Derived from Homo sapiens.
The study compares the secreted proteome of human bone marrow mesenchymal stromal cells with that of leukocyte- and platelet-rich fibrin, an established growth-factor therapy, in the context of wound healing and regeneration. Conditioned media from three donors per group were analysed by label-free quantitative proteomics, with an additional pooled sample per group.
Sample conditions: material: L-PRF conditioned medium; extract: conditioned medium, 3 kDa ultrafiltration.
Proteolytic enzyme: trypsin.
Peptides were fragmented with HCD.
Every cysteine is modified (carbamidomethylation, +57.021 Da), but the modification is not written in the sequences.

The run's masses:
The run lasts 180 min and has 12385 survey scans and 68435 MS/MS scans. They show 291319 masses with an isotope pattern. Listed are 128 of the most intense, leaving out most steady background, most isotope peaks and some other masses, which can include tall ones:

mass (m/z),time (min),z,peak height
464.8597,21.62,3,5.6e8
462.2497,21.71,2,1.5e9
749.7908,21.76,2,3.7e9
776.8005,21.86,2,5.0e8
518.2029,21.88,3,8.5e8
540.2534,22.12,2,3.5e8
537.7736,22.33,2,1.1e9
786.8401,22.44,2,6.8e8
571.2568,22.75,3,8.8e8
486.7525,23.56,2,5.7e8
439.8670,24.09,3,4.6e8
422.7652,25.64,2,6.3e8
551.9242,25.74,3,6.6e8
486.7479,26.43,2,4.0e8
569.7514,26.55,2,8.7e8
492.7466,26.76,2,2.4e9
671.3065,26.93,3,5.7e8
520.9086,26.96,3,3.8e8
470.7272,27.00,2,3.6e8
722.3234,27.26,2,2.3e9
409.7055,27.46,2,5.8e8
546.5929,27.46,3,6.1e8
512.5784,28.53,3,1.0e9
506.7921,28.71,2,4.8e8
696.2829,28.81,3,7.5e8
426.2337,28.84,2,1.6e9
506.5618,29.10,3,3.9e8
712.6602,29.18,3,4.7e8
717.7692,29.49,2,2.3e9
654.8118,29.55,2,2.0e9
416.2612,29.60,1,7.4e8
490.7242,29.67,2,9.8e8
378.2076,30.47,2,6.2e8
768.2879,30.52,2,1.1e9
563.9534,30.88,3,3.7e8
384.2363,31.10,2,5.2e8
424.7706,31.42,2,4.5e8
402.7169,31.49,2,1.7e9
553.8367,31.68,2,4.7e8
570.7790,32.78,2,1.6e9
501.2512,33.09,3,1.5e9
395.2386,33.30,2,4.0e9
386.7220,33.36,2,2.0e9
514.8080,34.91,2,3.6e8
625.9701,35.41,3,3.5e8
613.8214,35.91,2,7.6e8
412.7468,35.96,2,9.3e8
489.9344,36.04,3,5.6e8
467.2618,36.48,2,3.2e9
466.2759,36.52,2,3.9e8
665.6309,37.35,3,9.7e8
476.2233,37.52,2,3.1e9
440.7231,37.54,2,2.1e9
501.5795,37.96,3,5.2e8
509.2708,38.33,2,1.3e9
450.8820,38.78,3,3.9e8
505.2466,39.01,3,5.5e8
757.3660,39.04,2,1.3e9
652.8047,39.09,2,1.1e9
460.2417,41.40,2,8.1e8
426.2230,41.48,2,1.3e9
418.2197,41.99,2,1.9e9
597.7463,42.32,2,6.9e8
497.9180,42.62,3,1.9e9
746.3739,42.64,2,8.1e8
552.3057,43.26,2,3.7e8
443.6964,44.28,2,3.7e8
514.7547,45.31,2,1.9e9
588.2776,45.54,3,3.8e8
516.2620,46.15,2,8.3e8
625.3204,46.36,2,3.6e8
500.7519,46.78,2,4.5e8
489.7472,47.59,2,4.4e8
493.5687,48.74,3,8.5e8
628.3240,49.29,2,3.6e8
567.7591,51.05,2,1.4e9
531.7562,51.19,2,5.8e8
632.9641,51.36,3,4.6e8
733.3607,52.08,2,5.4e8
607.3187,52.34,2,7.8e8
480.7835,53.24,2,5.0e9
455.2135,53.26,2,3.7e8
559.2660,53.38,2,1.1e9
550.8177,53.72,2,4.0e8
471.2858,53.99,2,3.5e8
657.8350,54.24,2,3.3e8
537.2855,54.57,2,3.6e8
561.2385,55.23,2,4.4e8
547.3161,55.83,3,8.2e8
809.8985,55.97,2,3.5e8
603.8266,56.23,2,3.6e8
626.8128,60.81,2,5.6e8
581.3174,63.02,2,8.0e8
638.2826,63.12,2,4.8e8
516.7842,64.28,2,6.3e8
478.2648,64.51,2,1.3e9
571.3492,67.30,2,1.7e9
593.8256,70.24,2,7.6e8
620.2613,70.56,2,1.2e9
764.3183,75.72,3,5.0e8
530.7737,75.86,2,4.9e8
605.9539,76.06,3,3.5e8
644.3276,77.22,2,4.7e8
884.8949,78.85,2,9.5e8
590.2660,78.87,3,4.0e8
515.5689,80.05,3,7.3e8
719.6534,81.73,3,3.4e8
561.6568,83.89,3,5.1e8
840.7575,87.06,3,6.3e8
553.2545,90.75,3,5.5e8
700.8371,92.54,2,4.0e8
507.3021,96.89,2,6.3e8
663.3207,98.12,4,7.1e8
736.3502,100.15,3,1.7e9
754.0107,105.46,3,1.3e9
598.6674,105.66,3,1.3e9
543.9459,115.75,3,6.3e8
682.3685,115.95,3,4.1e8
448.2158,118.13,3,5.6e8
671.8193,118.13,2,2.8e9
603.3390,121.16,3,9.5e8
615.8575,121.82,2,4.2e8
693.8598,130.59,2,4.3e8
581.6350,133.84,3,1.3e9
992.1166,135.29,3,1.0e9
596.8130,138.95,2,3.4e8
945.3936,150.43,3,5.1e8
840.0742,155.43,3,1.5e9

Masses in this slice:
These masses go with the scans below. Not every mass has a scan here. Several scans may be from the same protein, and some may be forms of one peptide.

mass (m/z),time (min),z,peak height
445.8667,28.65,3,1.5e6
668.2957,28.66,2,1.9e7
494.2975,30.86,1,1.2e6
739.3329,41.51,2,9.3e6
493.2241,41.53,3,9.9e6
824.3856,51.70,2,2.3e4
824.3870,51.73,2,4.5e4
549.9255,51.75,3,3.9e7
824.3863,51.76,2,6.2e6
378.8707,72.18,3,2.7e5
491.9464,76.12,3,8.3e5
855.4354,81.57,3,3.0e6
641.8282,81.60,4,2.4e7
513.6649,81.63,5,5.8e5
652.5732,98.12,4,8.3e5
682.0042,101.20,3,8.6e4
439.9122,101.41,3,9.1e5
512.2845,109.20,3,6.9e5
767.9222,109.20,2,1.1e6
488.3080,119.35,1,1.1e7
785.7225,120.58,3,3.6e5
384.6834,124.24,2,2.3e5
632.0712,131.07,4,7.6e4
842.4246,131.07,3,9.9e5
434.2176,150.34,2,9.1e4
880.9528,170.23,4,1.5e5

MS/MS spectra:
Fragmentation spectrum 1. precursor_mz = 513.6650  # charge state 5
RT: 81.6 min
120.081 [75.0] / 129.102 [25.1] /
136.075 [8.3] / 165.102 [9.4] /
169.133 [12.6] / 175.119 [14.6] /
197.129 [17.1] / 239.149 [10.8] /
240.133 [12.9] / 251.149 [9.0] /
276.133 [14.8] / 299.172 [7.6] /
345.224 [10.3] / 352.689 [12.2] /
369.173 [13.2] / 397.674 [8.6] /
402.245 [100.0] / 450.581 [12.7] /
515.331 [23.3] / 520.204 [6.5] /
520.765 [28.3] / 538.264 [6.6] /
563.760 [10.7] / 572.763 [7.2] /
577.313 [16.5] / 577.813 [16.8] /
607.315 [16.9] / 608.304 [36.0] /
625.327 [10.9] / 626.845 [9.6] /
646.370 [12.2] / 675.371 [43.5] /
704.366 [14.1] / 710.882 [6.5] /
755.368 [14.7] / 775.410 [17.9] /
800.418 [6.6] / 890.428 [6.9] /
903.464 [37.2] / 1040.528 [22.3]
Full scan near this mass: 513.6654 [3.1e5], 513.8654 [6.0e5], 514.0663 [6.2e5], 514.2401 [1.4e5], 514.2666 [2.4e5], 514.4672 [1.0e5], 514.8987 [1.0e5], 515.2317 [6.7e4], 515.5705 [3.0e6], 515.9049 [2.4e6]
Ions assigned: 175.119: y1 +R | 345.224: y3 +GL | 402.245: y4 +G | 515.331: y5 +I | 646.370: y6 +M | 775.410: y7 +E | 903.464: y8 +Q | 1040.528: y9 +H | 520.765: y9++ | 577.313: y10++ +I | 626.845: y11++ +V | 675.371: y12++ +P | 450.581: y12+++ | 710.882: y13++ +A | 625.327: b6 | 572.763: b10++ | 239.149: b2-H2O | 240.133: b2-NH3 | 120.081: b2-H2O++ | 607.315: b6-H2O | 608.304: b6-NH3 | 755.368: b7-NH3 | 563.760: b10-H2O++ | 169.133: PV-CO internal | 197.129: PV internal | 251.149: IH internal | 276.133: FQ internal | 369.173: PDGV internal | 520.204: FQED internal | 704.366: PVIHQE internal | 577.813: y10++ isotope
Leading candidate: QKPDGVFQEDAPVIHQEMIGGLR (almost certain, 99%)
Protein: Complement C3 (C3, P01024)

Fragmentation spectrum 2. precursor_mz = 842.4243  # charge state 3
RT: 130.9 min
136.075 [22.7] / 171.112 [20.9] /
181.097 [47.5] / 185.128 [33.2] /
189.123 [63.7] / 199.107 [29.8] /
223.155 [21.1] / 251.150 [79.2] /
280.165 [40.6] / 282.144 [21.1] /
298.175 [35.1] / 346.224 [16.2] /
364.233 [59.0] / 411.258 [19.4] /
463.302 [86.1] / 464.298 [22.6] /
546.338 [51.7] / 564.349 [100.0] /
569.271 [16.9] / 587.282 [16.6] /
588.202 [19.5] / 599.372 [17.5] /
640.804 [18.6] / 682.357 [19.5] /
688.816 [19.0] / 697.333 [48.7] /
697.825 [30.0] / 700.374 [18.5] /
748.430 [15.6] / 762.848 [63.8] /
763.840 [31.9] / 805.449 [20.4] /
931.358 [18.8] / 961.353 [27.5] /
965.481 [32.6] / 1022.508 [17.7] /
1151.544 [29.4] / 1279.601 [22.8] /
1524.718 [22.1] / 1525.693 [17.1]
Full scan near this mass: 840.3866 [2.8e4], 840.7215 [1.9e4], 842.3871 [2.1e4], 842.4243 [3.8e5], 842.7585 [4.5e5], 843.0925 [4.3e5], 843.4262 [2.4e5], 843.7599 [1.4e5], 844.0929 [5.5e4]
Ions assigned: 189.123: y2 +AV | 599.372: y6 | 251.150: b2 +HL | 364.233: b3 +I | 463.302: b4 +V | 564.349: b5 +T | 748.430: b7 +PS | 805.449: b8 +G | 965.481: b9 +C | 1022.508: b10 +G | 1151.544: b11 +E | 1279.601: b12 +Q | 697.333: b13++ +N | 1524.718: b14 +M | 762.848: b14++ | 171.112: y2-H2O | 346.224: b3-H2O | 546.338: b5-H2O | 688.816: b13-NH3++ | 223.155: a2 | 181.097: TP-H2O internal | 185.128: IA internal | 199.107: TP internal | 280.165: VTP-H2O internal | 298.175: VTP internal | 411.258: IVTP internal
Leading candidate: HLIVTPSGCGEQNMIGMTPTVIAV (almost certain, 99%)
Protein: Complement C3 (C3, P01024)

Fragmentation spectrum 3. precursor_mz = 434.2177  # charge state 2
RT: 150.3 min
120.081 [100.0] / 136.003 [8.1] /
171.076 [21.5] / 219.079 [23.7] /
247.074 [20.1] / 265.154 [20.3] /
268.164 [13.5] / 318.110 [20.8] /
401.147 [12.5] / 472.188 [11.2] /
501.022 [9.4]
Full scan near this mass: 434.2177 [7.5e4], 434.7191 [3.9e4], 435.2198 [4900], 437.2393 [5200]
Ions assigned: 265.154: y2 +FV | 247.074: b2 +DM | 318.110: b3 +A | 219.079: a2 | 120.081: F immonium
Leading candidate: DMALTAFV (about even, 40%); anything else (about even, 60%)
Protein: Complement C3 (C3, P01024), if the peptide is right

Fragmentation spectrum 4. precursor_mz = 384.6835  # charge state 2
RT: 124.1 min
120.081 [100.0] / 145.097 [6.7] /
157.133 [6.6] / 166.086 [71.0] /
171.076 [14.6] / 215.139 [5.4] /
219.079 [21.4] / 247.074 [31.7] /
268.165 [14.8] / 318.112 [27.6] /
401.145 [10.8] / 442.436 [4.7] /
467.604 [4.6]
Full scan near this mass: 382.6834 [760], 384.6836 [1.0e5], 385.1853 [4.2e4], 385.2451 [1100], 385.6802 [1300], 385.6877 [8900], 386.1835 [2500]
Ions assigned: 166.086: y1 +F | 247.074: b2 +DM | 318.112: b3 +A | 219.079: a2 | 215.139: LT internal | 120.081: F immonium
Leading candidate: DMALTAF (highly likely, 85%); anything else (less likely, 15%)
Protein: Complement C3 (C3, P01024)

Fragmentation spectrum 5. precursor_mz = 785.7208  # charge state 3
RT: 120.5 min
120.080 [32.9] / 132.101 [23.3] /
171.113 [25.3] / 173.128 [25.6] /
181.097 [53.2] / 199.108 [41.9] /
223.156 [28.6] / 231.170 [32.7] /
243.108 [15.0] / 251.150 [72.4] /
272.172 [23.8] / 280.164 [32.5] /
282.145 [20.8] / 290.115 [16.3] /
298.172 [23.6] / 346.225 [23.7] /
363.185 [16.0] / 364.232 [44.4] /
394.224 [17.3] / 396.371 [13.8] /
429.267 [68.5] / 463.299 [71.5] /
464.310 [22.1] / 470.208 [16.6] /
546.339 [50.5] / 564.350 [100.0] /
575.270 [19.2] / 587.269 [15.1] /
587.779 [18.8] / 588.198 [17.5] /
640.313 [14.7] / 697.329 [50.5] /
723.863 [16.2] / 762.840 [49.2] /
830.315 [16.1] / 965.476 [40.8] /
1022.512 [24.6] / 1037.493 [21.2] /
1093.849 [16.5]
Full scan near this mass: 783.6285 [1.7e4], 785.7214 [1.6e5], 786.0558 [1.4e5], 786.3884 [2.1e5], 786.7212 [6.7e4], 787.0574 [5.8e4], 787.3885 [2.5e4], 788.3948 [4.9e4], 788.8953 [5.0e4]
Compared with scan 2, this peptide measures about 170.11 Da lighter. Shared peaks include that scan's b2, b3, b4, b5, b9, b10, b13++ and b14++. Moved by the same mass: scan 2's y6 to 429.267 (y4 here).
Ions assigned: 132.101: y1 +I | 231.170: y2 +V | 429.267: y4 +PT | 251.150: b2 +HL | 364.232: b3 +I | 463.299: b4 +V | 564.350: b5 +T | 965.476: b9 | 1022.512: b10 +G | 640.313: b12++ +EQ | 697.329: b13++ +N | 762.840: b14++ +M | 346.225: b3-H2O | 546.339: b5-H2O | 394.224: b8-H2O++ | 223.156: a2 | 171.113: IG internal | 181.097: TP-H2O internal | 199.108: TP internal | 243.108: QN internal | 290.115: GMT internal
Leading candidate: HLIVTPSGCGEQNMIGMTPTVI (almost certain, 99%)
Protein: Complement C3 (C3, P01024)

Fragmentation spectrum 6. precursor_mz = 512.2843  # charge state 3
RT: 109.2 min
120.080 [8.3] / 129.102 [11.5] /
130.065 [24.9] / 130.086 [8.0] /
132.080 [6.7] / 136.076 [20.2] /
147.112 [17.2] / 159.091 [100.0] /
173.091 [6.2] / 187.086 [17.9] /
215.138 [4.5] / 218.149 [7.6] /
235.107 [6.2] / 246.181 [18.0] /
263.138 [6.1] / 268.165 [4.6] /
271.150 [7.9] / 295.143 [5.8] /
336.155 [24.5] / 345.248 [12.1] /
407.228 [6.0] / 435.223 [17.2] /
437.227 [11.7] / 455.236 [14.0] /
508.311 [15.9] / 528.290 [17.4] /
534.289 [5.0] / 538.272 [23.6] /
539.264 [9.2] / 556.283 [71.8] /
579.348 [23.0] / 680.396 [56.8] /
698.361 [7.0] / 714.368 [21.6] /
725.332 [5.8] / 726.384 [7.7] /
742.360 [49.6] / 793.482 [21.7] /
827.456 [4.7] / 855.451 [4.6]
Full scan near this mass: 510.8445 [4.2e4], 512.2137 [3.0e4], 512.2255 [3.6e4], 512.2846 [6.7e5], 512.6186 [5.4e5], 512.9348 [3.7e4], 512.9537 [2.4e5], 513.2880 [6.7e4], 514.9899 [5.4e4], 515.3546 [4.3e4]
Ions assigned: 147.112: y1 +K | 246.181: y2 +V | 345.248: y3 +V | 508.311: y4 +Y | 579.348: y5 +A | 680.396: y6 +T | 793.482: y7 +L | 271.150: b2 +[Carbamyl]-RA | 455.236: b4 +PS | 556.283: b5 +T | 742.360: b6 +W | 855.451: b7 +L | 129.102: y1-H2O | 130.086: y1-NH3 | 437.227: b4-H2O | 538.272: b5-H2O | 725.332: b6-NH3 | 528.290: a5 | 714.368: a6 | 173.091: TA internal | 215.138: LT internal | 235.107: AY internal | 263.138: YV internal | 336.155: TAY internal | 435.223: TAYV internal | 136.076: Y immonium | 159.091: W immonium
Leading candidate: [Carbamyl]-RAPSTWLTAYVVK (highly likely, 90%)
Protein: Complement C3 (C3, P01024)

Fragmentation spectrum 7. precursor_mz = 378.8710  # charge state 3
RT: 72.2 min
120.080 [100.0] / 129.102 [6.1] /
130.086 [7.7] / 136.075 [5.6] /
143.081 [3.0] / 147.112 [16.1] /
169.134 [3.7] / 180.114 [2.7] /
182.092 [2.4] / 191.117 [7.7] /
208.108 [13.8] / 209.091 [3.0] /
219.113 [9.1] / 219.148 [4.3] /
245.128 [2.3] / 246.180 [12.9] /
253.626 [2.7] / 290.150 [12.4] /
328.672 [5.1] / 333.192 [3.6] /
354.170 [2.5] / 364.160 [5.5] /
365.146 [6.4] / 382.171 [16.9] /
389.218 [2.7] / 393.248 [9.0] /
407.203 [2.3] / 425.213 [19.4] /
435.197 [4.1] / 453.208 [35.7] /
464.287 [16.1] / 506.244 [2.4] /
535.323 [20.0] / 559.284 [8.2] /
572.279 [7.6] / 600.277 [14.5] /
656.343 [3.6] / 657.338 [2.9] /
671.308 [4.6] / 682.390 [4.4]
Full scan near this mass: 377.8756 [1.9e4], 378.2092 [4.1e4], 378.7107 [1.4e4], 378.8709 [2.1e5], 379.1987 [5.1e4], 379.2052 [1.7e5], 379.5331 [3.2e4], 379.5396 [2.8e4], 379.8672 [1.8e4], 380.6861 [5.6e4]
Ions assigned: 147.112: y1 +K | 246.180: y2 +V | 393.248: y3 +F | 464.287: y4 +A | 535.323: y5 +A | 682.390: y6 +F | 382.171: b4 | 453.208: b5 +A | 600.277: b6 +F | 671.308: b7 +A | 129.102: y1-H2O | 130.086: y1-NH3 | 208.108: b2-H2O | 209.091: b2-NH3 | 364.160: b4-H2O | 365.146: b4-NH3 | 435.197: b5-H2O | 425.213: a5 | 572.279: a6 | 143.081: AA internal | 191.117: AF-CO internal | 219.113: AF internal | 290.150: AFA internal | 389.218: AAFV internal | 120.080: F immonium
Leading candidate: QPSS[Dehydrated]AFAAFVK (about even, 50%); QPS[Dehydrated]SAFAAFVK (about even, 40%)
Protein: Complement C3 (C3, P01024)

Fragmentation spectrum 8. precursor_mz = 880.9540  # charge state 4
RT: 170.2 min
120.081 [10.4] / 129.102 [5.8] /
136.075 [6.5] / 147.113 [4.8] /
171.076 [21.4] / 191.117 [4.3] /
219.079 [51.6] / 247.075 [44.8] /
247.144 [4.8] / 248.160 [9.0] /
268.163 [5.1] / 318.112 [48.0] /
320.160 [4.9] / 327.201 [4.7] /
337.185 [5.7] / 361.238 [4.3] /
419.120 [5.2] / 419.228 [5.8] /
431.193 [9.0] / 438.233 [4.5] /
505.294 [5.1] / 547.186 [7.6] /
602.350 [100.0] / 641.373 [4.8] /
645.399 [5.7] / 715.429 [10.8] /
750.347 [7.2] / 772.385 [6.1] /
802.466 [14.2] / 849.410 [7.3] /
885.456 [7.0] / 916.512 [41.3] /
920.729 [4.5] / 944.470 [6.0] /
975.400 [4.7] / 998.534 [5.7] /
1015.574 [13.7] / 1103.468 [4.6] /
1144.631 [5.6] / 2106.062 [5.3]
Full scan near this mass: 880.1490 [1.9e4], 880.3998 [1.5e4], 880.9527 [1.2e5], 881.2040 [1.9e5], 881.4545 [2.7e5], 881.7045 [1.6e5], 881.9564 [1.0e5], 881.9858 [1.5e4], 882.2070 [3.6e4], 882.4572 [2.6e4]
Ions assigned: 147.113: y1 +K | 248.160: y2 +T | 361.238: y3 +I | 505.294: y5 +GS | 602.350: y6 +P | 715.429: y7 +L | 802.466: y8 +S | 916.512: y9 +N | 1015.574: y10 +V | 247.075: b2 +DM | 318.112: b3 +A | 431.193: b4 +L | 750.347: b7 +TAF | 849.410: b8 +V | 129.102: y1-H2O | 998.534: y10-NH3 | 772.385: y14-H2O++ | 219.079: a2 | 247.144: FV internal | 268.163: LPG internal | 320.160: TAF internal | 419.120: CEE internal | 419.228: TAFV internal | 120.081: F immonium
Leading candidate: DMALTAFVLISLQEAKDICEEQVNSLPGSITK (highly likely, 90%)
Protein: Complement C3 (C3, P01024)

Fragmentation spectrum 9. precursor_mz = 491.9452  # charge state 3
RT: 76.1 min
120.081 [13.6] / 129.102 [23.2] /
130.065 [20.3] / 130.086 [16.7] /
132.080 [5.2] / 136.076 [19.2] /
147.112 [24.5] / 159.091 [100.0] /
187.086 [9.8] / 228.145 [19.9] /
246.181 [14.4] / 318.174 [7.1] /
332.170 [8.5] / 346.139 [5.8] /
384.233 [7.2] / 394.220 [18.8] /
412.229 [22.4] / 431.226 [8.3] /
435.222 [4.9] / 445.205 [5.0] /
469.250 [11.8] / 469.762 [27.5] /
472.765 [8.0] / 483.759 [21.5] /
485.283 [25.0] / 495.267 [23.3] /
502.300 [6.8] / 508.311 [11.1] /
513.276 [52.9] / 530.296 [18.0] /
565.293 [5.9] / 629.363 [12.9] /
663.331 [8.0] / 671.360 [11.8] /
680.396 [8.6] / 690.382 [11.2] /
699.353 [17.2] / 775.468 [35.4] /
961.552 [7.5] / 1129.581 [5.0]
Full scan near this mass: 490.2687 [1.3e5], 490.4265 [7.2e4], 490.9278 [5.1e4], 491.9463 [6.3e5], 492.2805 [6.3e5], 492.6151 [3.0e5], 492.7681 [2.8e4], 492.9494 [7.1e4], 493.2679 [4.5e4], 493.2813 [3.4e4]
Ions assigned: 147.112: y1 +K | 246.181: y2 +V | 508.311: y4 +YV | 775.468: y7 +LT[Dehydrated]A | 961.552: y8 +W | 228.145: b2 +RA | 412.229: b4 +PS | 513.276: b5 +T | 699.353: b6 +W | 483.759: b9++ +LT[Dehydrated]A | 1129.581: b10 +Y | 565.293: b10++ | 129.102: y1-H2O | 130.086: y1-NH3 | 472.765: y8-NH3++ | 394.220: b4-H2O | 495.267: b5-H2O | 384.233: a4 | 485.283: a5 | 671.360: a6 | 431.226: LT[Dehydrated]AY internal | 136.076: Y immonium | 159.091: W immonium
Leading candidate: RAPSTWLT[Dehydrated]AYVVK (about even, 50%); anything else (about even, 50%)
Protein: Complement C3 (C3, P01024), if the peptide is right

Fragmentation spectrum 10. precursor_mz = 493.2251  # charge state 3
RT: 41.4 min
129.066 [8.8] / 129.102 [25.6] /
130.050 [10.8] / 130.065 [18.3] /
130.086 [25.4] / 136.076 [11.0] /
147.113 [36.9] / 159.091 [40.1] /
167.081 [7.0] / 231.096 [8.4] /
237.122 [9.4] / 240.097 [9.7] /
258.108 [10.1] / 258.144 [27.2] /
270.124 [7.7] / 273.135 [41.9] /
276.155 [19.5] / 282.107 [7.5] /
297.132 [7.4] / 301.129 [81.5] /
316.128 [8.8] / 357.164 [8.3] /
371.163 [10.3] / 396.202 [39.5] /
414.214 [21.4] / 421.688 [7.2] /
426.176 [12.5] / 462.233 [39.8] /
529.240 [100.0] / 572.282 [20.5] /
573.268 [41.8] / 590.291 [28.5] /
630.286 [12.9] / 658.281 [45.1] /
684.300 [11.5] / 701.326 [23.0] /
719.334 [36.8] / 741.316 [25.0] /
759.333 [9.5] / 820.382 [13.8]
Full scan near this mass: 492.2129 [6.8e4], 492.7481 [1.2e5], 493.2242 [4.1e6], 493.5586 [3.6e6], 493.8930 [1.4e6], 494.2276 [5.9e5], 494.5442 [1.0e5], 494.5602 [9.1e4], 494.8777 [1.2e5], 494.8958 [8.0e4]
Ions assigned: 147.113: y1 +K | 276.155: y2 +E | 462.233: y3 +W | 590.291: y4 +Q | 719.334: y5 +E | 820.382: y6 +T | 301.129: b2 +HY | 414.214: b3 +L | 529.240: b4 +D | 658.281: b5 +E | 759.333: b6 +T | 129.102: y1-H2O | 130.086: y1-NH3 | 258.144: y2-H2O | 572.282: y4-H2O | 573.268: y4-NH3 | 701.326: y5-H2O | 396.202: b3-H2O | 741.316: b6-H2O | 371.163: b6-H2O++ | 273.135: a2 | 630.286: a5 | 231.096: ET internal | 240.097: EQ-H2O internal | 258.108: EQ internal | 316.128: WE internal | 136.076: Y immonium | 159.091: W immonium
Leading candidate: HYLDETEQWEK (almost certain, 99%)
Protein: Complement C3 (C3, P01024)

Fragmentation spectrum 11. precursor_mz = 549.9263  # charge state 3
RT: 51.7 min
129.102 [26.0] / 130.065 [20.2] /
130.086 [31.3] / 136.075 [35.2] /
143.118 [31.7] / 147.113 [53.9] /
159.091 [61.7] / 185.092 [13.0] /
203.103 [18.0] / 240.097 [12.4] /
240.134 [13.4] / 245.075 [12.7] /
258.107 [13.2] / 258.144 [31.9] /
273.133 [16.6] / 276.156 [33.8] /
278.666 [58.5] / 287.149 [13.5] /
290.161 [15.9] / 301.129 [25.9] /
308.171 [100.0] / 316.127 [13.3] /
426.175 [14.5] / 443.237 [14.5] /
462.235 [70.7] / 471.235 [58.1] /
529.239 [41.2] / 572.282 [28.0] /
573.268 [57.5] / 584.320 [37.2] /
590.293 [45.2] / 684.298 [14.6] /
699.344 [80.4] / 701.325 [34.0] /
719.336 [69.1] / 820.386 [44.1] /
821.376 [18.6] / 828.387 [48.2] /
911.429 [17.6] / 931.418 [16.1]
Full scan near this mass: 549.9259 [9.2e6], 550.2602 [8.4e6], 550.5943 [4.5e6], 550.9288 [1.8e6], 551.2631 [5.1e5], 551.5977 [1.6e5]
Relative to scan 10, this peptide measures about 170.10 Da heavier. Shared peaks include scan 10's y1, y2, y3, y4, y5 and y6. Moved by the same mass: scan 10's b2 to 471.235 (b4 here), b3 to 584.320 (b5 here), b4 to 699.344 (b6 here), b5 to 828.387 (b7 here).
Ions assigned: 147.113: y1 +K | 276.156: y2 +E | 462.235: y3 +W | 590.293: y4 +Q | 719.336: y5 +E | 820.386: y6 +T | 308.171: b3 +AVH | 471.235: b4 +Y | 584.320: b5 +L | 699.344: b6 +D | 828.387: b7 +E | 129.102: y1-H2O | 130.086: y1-NH3 | 258.144: y2-H2O | 572.282: y4-H2O | 573.268: y4-NH3 | 701.325: y5-H2O | 931.418: y7-H2O | 290.161: b3-H2O | 911.429: b8-H2O | 143.118: a2 | 443.237: a4 | 240.097: EQ-H2O internal | 245.075: DE internal | 258.107: EQ internal | 273.133: HY-CO internal | 301.129: HY internal | 316.127: WE internal | 529.239: HYLD internal | 136.075: Y immonium | 159.091: W immonium
Leading candidate: AVHYLDETEQWEK (almost certain, 99%)
Protein: Complement C3 (C3, P01024)

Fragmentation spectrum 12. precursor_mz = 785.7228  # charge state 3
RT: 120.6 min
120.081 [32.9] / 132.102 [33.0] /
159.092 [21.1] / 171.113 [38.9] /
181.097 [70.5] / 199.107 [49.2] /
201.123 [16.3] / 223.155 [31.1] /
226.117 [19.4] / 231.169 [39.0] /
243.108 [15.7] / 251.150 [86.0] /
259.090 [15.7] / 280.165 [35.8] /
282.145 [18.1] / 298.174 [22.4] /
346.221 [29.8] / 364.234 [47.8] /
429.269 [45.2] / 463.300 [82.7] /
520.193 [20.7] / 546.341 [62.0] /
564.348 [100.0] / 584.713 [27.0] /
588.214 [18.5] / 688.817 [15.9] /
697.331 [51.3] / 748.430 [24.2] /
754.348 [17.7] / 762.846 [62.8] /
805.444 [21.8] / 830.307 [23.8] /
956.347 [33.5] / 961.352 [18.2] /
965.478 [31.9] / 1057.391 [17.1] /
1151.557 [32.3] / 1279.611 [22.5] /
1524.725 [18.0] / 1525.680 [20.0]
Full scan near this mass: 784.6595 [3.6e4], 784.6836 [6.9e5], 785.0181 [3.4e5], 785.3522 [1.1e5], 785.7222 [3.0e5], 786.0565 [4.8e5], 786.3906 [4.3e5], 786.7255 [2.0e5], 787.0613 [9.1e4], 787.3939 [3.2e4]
The same precursor as scan 5 and at about the same time. Recurring here: scan 5's b4, b5, b9, b13++, b14++, y1, y2 and y4.
Ions assigned: 132.102: y1 +I | 231.169: y2 +V | 429.269: y4 +PT | 251.150: b2 +HL | 364.234: b3 +I | 463.300: b4 +V | 564.348: b5 +T | 748.430: b7 +PS | 805.444: b8 +G | 965.478: b9 +C | 1151.557: b11 +GE | 1279.611: b12 +Q | 697.331: b13++ +N | 762.846: b14++ +M | 346.221: b3-H2O | 546.341: b5-H2O | 688.817: b13-NH3++ | 754.348: b14-NH3++ | 223.155: a2 | 171.113: IG internal | 181.097: TP-H2O internal | 199.107: TP internal | 201.123: VT internal | 243.108: QN internal | 280.165: VTP-H2O internal | 298.174: VTP internal
Leading candidate: HLIVTPSGCGEQNMIGMTPTVI (almost certain, 99%)
Protein: Complement C3 (C3, P01024)

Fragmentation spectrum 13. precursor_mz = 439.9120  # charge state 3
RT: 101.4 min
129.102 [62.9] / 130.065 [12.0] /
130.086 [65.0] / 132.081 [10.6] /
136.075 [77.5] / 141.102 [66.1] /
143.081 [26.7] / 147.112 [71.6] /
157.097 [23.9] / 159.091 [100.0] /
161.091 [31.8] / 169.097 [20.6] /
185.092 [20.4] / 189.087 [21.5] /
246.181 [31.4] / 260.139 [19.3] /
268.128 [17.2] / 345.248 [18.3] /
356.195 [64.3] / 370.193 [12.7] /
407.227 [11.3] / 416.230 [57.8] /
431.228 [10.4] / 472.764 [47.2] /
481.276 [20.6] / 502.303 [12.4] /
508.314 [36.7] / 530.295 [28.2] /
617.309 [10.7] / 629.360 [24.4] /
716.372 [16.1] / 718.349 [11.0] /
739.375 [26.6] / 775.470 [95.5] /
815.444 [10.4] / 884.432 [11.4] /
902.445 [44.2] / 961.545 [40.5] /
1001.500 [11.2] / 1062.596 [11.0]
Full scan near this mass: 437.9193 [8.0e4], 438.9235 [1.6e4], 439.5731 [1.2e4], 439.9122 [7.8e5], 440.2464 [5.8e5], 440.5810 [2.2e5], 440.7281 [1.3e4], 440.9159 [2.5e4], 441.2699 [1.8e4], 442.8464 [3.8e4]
Against scan 6, this peptide measures about 217.12 Da lighter. Shared peaks include that scan's y1, y2, y3 and y4.
Ions assigned: 147.112: y1 +K | 246.181: y2 +V | 345.248: y3 +V | 508.314: y4 +Y | 775.470: y7 +LT[Dehydrated]A | 961.545: y8 +W | 481.276: y8++ | 1062.596: y9 +T | 416.230: y11+++ +PS | 169.097: b2 +AP | 739.375: b7 | 129.102: y1-H2O | 130.086: y1-NH3 | 472.764: y8-NH3++ | 141.102: a2 | 157.097: PS-CO internal | 161.091: ST-CO internal | 185.092: PS internal | 189.087: ST internal | 431.228: LT[Dehydrated]AY internal | 136.075: Y immonium | 159.091: W immonium
Leading candidate: APSTWLT[Dehydrated]AYVVK (highly likely, 85%); anything else (less likely, 15%)
Protein: Complement C3 (C3, P01024)

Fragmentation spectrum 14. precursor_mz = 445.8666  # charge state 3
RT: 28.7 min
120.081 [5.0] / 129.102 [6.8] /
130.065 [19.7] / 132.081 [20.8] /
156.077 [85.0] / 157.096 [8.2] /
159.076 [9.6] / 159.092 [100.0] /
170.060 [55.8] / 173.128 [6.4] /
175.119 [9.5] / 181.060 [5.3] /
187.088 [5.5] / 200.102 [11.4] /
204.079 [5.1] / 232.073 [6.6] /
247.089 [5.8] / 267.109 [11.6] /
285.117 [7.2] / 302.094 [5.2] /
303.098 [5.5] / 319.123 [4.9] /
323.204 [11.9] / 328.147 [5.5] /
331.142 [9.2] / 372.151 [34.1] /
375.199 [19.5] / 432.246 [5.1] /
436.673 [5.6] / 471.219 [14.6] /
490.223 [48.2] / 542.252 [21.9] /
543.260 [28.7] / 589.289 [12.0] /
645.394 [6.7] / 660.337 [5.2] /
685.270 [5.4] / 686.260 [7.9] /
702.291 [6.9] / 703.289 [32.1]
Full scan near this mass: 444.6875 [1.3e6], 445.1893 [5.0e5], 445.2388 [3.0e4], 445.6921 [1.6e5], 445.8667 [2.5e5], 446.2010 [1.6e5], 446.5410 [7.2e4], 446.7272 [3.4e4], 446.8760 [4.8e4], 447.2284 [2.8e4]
Ions assigned: 175.119: y1 +R | 375.199: y3 +AE | 490.223: y4 +D | 589.289: y5 +V | 660.337: y6 +A | 200.102: b2 +AQ | 331.142: b3 +M
Leading candidate: AQMTEDAVDAER (almost certain, 99%)
Protein: Complement C3 (C3, P01024)

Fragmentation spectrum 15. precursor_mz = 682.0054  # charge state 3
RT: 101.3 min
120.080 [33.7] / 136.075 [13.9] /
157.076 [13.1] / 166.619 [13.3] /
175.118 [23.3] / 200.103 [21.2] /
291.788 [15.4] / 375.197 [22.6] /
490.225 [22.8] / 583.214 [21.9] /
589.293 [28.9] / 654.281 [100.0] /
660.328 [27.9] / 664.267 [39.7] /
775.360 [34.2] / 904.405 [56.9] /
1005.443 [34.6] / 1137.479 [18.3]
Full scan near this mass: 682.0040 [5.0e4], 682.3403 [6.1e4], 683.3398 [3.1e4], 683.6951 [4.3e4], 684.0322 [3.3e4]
Compared with scan 14, this peptide measures about 708.42 Da heavier. The peaks in common include scan 14's y1, y3, y4, y5 and y6.
Ions assigned: 175.118: y1 +R | 375.197: y3 +AE | 490.225: y4 +D | 589.293: y5 +V | 660.328: y6 +A | 775.360: y7 +D | 904.405: y8 +E | 1005.443: y9 +T | 200.103: AQ internal
Leading candidate: LLQGTPVAQMTEDAVDAER (highly likely, 90%)
Protein: Complement C3 (C3, P01024)

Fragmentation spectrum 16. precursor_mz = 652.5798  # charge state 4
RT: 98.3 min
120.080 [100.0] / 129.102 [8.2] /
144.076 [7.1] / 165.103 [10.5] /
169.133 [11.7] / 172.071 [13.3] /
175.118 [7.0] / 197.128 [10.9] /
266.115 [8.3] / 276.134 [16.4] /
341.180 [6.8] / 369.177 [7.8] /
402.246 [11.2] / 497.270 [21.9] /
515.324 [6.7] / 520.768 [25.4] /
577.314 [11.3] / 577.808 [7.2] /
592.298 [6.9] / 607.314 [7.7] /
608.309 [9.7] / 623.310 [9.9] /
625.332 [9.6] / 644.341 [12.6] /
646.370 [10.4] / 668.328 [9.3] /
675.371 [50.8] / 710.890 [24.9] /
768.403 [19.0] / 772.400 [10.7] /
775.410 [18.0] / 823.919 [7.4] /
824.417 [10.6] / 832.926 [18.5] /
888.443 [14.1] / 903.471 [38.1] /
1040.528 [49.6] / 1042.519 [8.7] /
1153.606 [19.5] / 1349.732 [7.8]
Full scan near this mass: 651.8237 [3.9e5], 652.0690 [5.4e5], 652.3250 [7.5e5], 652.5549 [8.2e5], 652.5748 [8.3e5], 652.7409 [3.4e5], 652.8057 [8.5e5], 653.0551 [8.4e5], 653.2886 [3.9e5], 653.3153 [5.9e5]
Ions assigned: 175.118: y1 +R | 402.246: y4 +GGL | 515.324: y5 +I | 646.370: y6 +M | 775.410: y7 +E | 903.471: y8 +Q | 1040.528: y9 +H | 520.768: y9++ | 1153.606: y10 +I | 577.314: y10++ | 1349.732: y12 +PV | 675.371: y12++ | 710.890: y13++ +A | 768.403: y14++ +D | 832.926: y15++ +E | 172.071: b1 +[Carbamyl]-Q | 668.328: b6 | 823.919: y15-H2O++ | 824.417: y15-NH3++ | 888.443: y16-NH3++ | 276.134: b5-H2O++ | 144.076: a1 | 169.133: PV-CO internal | 197.128: PV internal | 341.180: KPD internal | 369.177: PDGV internal | 120.080: F immonium
Leading candidate: [Carbamyl]-QKPDGVFQEDAPVIHQEMIGGLR (less likely, 25%); anything else (more likely than not, 75%)
Protein: Complement C3 (C3, P01024), if the peptide is right

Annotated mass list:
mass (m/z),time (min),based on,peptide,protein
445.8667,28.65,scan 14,AQMTEDAVDAER,C3
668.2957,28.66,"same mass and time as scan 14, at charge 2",AQMTEDAVDAER,C3
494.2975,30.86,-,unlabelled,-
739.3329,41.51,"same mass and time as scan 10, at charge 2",HYLDETEQWEK,C3
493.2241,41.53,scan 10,HYLDETEQWEK,C3
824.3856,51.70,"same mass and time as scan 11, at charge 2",AVHYLDETEQWEK,C3
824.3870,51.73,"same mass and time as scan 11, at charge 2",AVHYLDETEQWEK,C3
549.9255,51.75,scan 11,AVHYLDETEQWEK,C3
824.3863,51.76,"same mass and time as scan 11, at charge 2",AVHYLDETEQWEK,C3
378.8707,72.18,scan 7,QPSS[Dehydrated]AFAAFVK (site uncertain),C3
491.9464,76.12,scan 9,RAPSTWLT[Dehydrated]AYVVK (only a guess),"C3, if the peptide is right"
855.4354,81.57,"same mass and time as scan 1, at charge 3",QKPDGVFQEDAPVIHQEMIGGLR,C3
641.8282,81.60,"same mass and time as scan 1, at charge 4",QKPDGVFQEDAPVIHQEMIGGLR,C3
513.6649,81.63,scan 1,QKPDGVFQEDAPVIHQEMIGGLR,C3
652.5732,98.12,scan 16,[Carbamyl]-QKPDGVFQEDAPVIHQEMIGGLR (only a guess),"C3, if the peptide is right"
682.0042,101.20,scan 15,LLQGTPVAQMTEDAVDAER,C3
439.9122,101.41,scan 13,APSTWLT[Dehydrated]AYVVK,C3
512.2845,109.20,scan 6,[Carbamyl]-RAPSTWLTAYVVK,C3
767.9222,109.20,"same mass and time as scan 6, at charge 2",[Carbamyl]-RAPSTWLTAYVVK,C3
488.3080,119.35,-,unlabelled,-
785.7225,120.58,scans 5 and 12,HLIVTPSGCGEQNMIGMTPTVI,C3
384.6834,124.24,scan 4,DMALTAF,C3
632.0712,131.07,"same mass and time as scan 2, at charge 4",HLIVTPSGCGEQNMIGMTPTVIAV,C3
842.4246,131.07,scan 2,HLIVTPSGCGEQNMIGMTPTVIAV,C3
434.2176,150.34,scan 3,DMALTAFV (only a guess),"C3, if the peptide is right"
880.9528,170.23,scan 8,DMALTAFVLISLQEAKDICEEQVNSLPGSITK,C3

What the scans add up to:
- Scans 1, 2, 4, 5, 6, 7, 8, 10, 11, 12, 13, 14 and 15: 12 peptides of Complement C3 (C3, P01024). These scans cover residues 981-999, 1002-1036, 1061-1084, 1112-1134 and 1140-1171 of its 1663 residues. Scans 3, 9 and 16 may belong here too.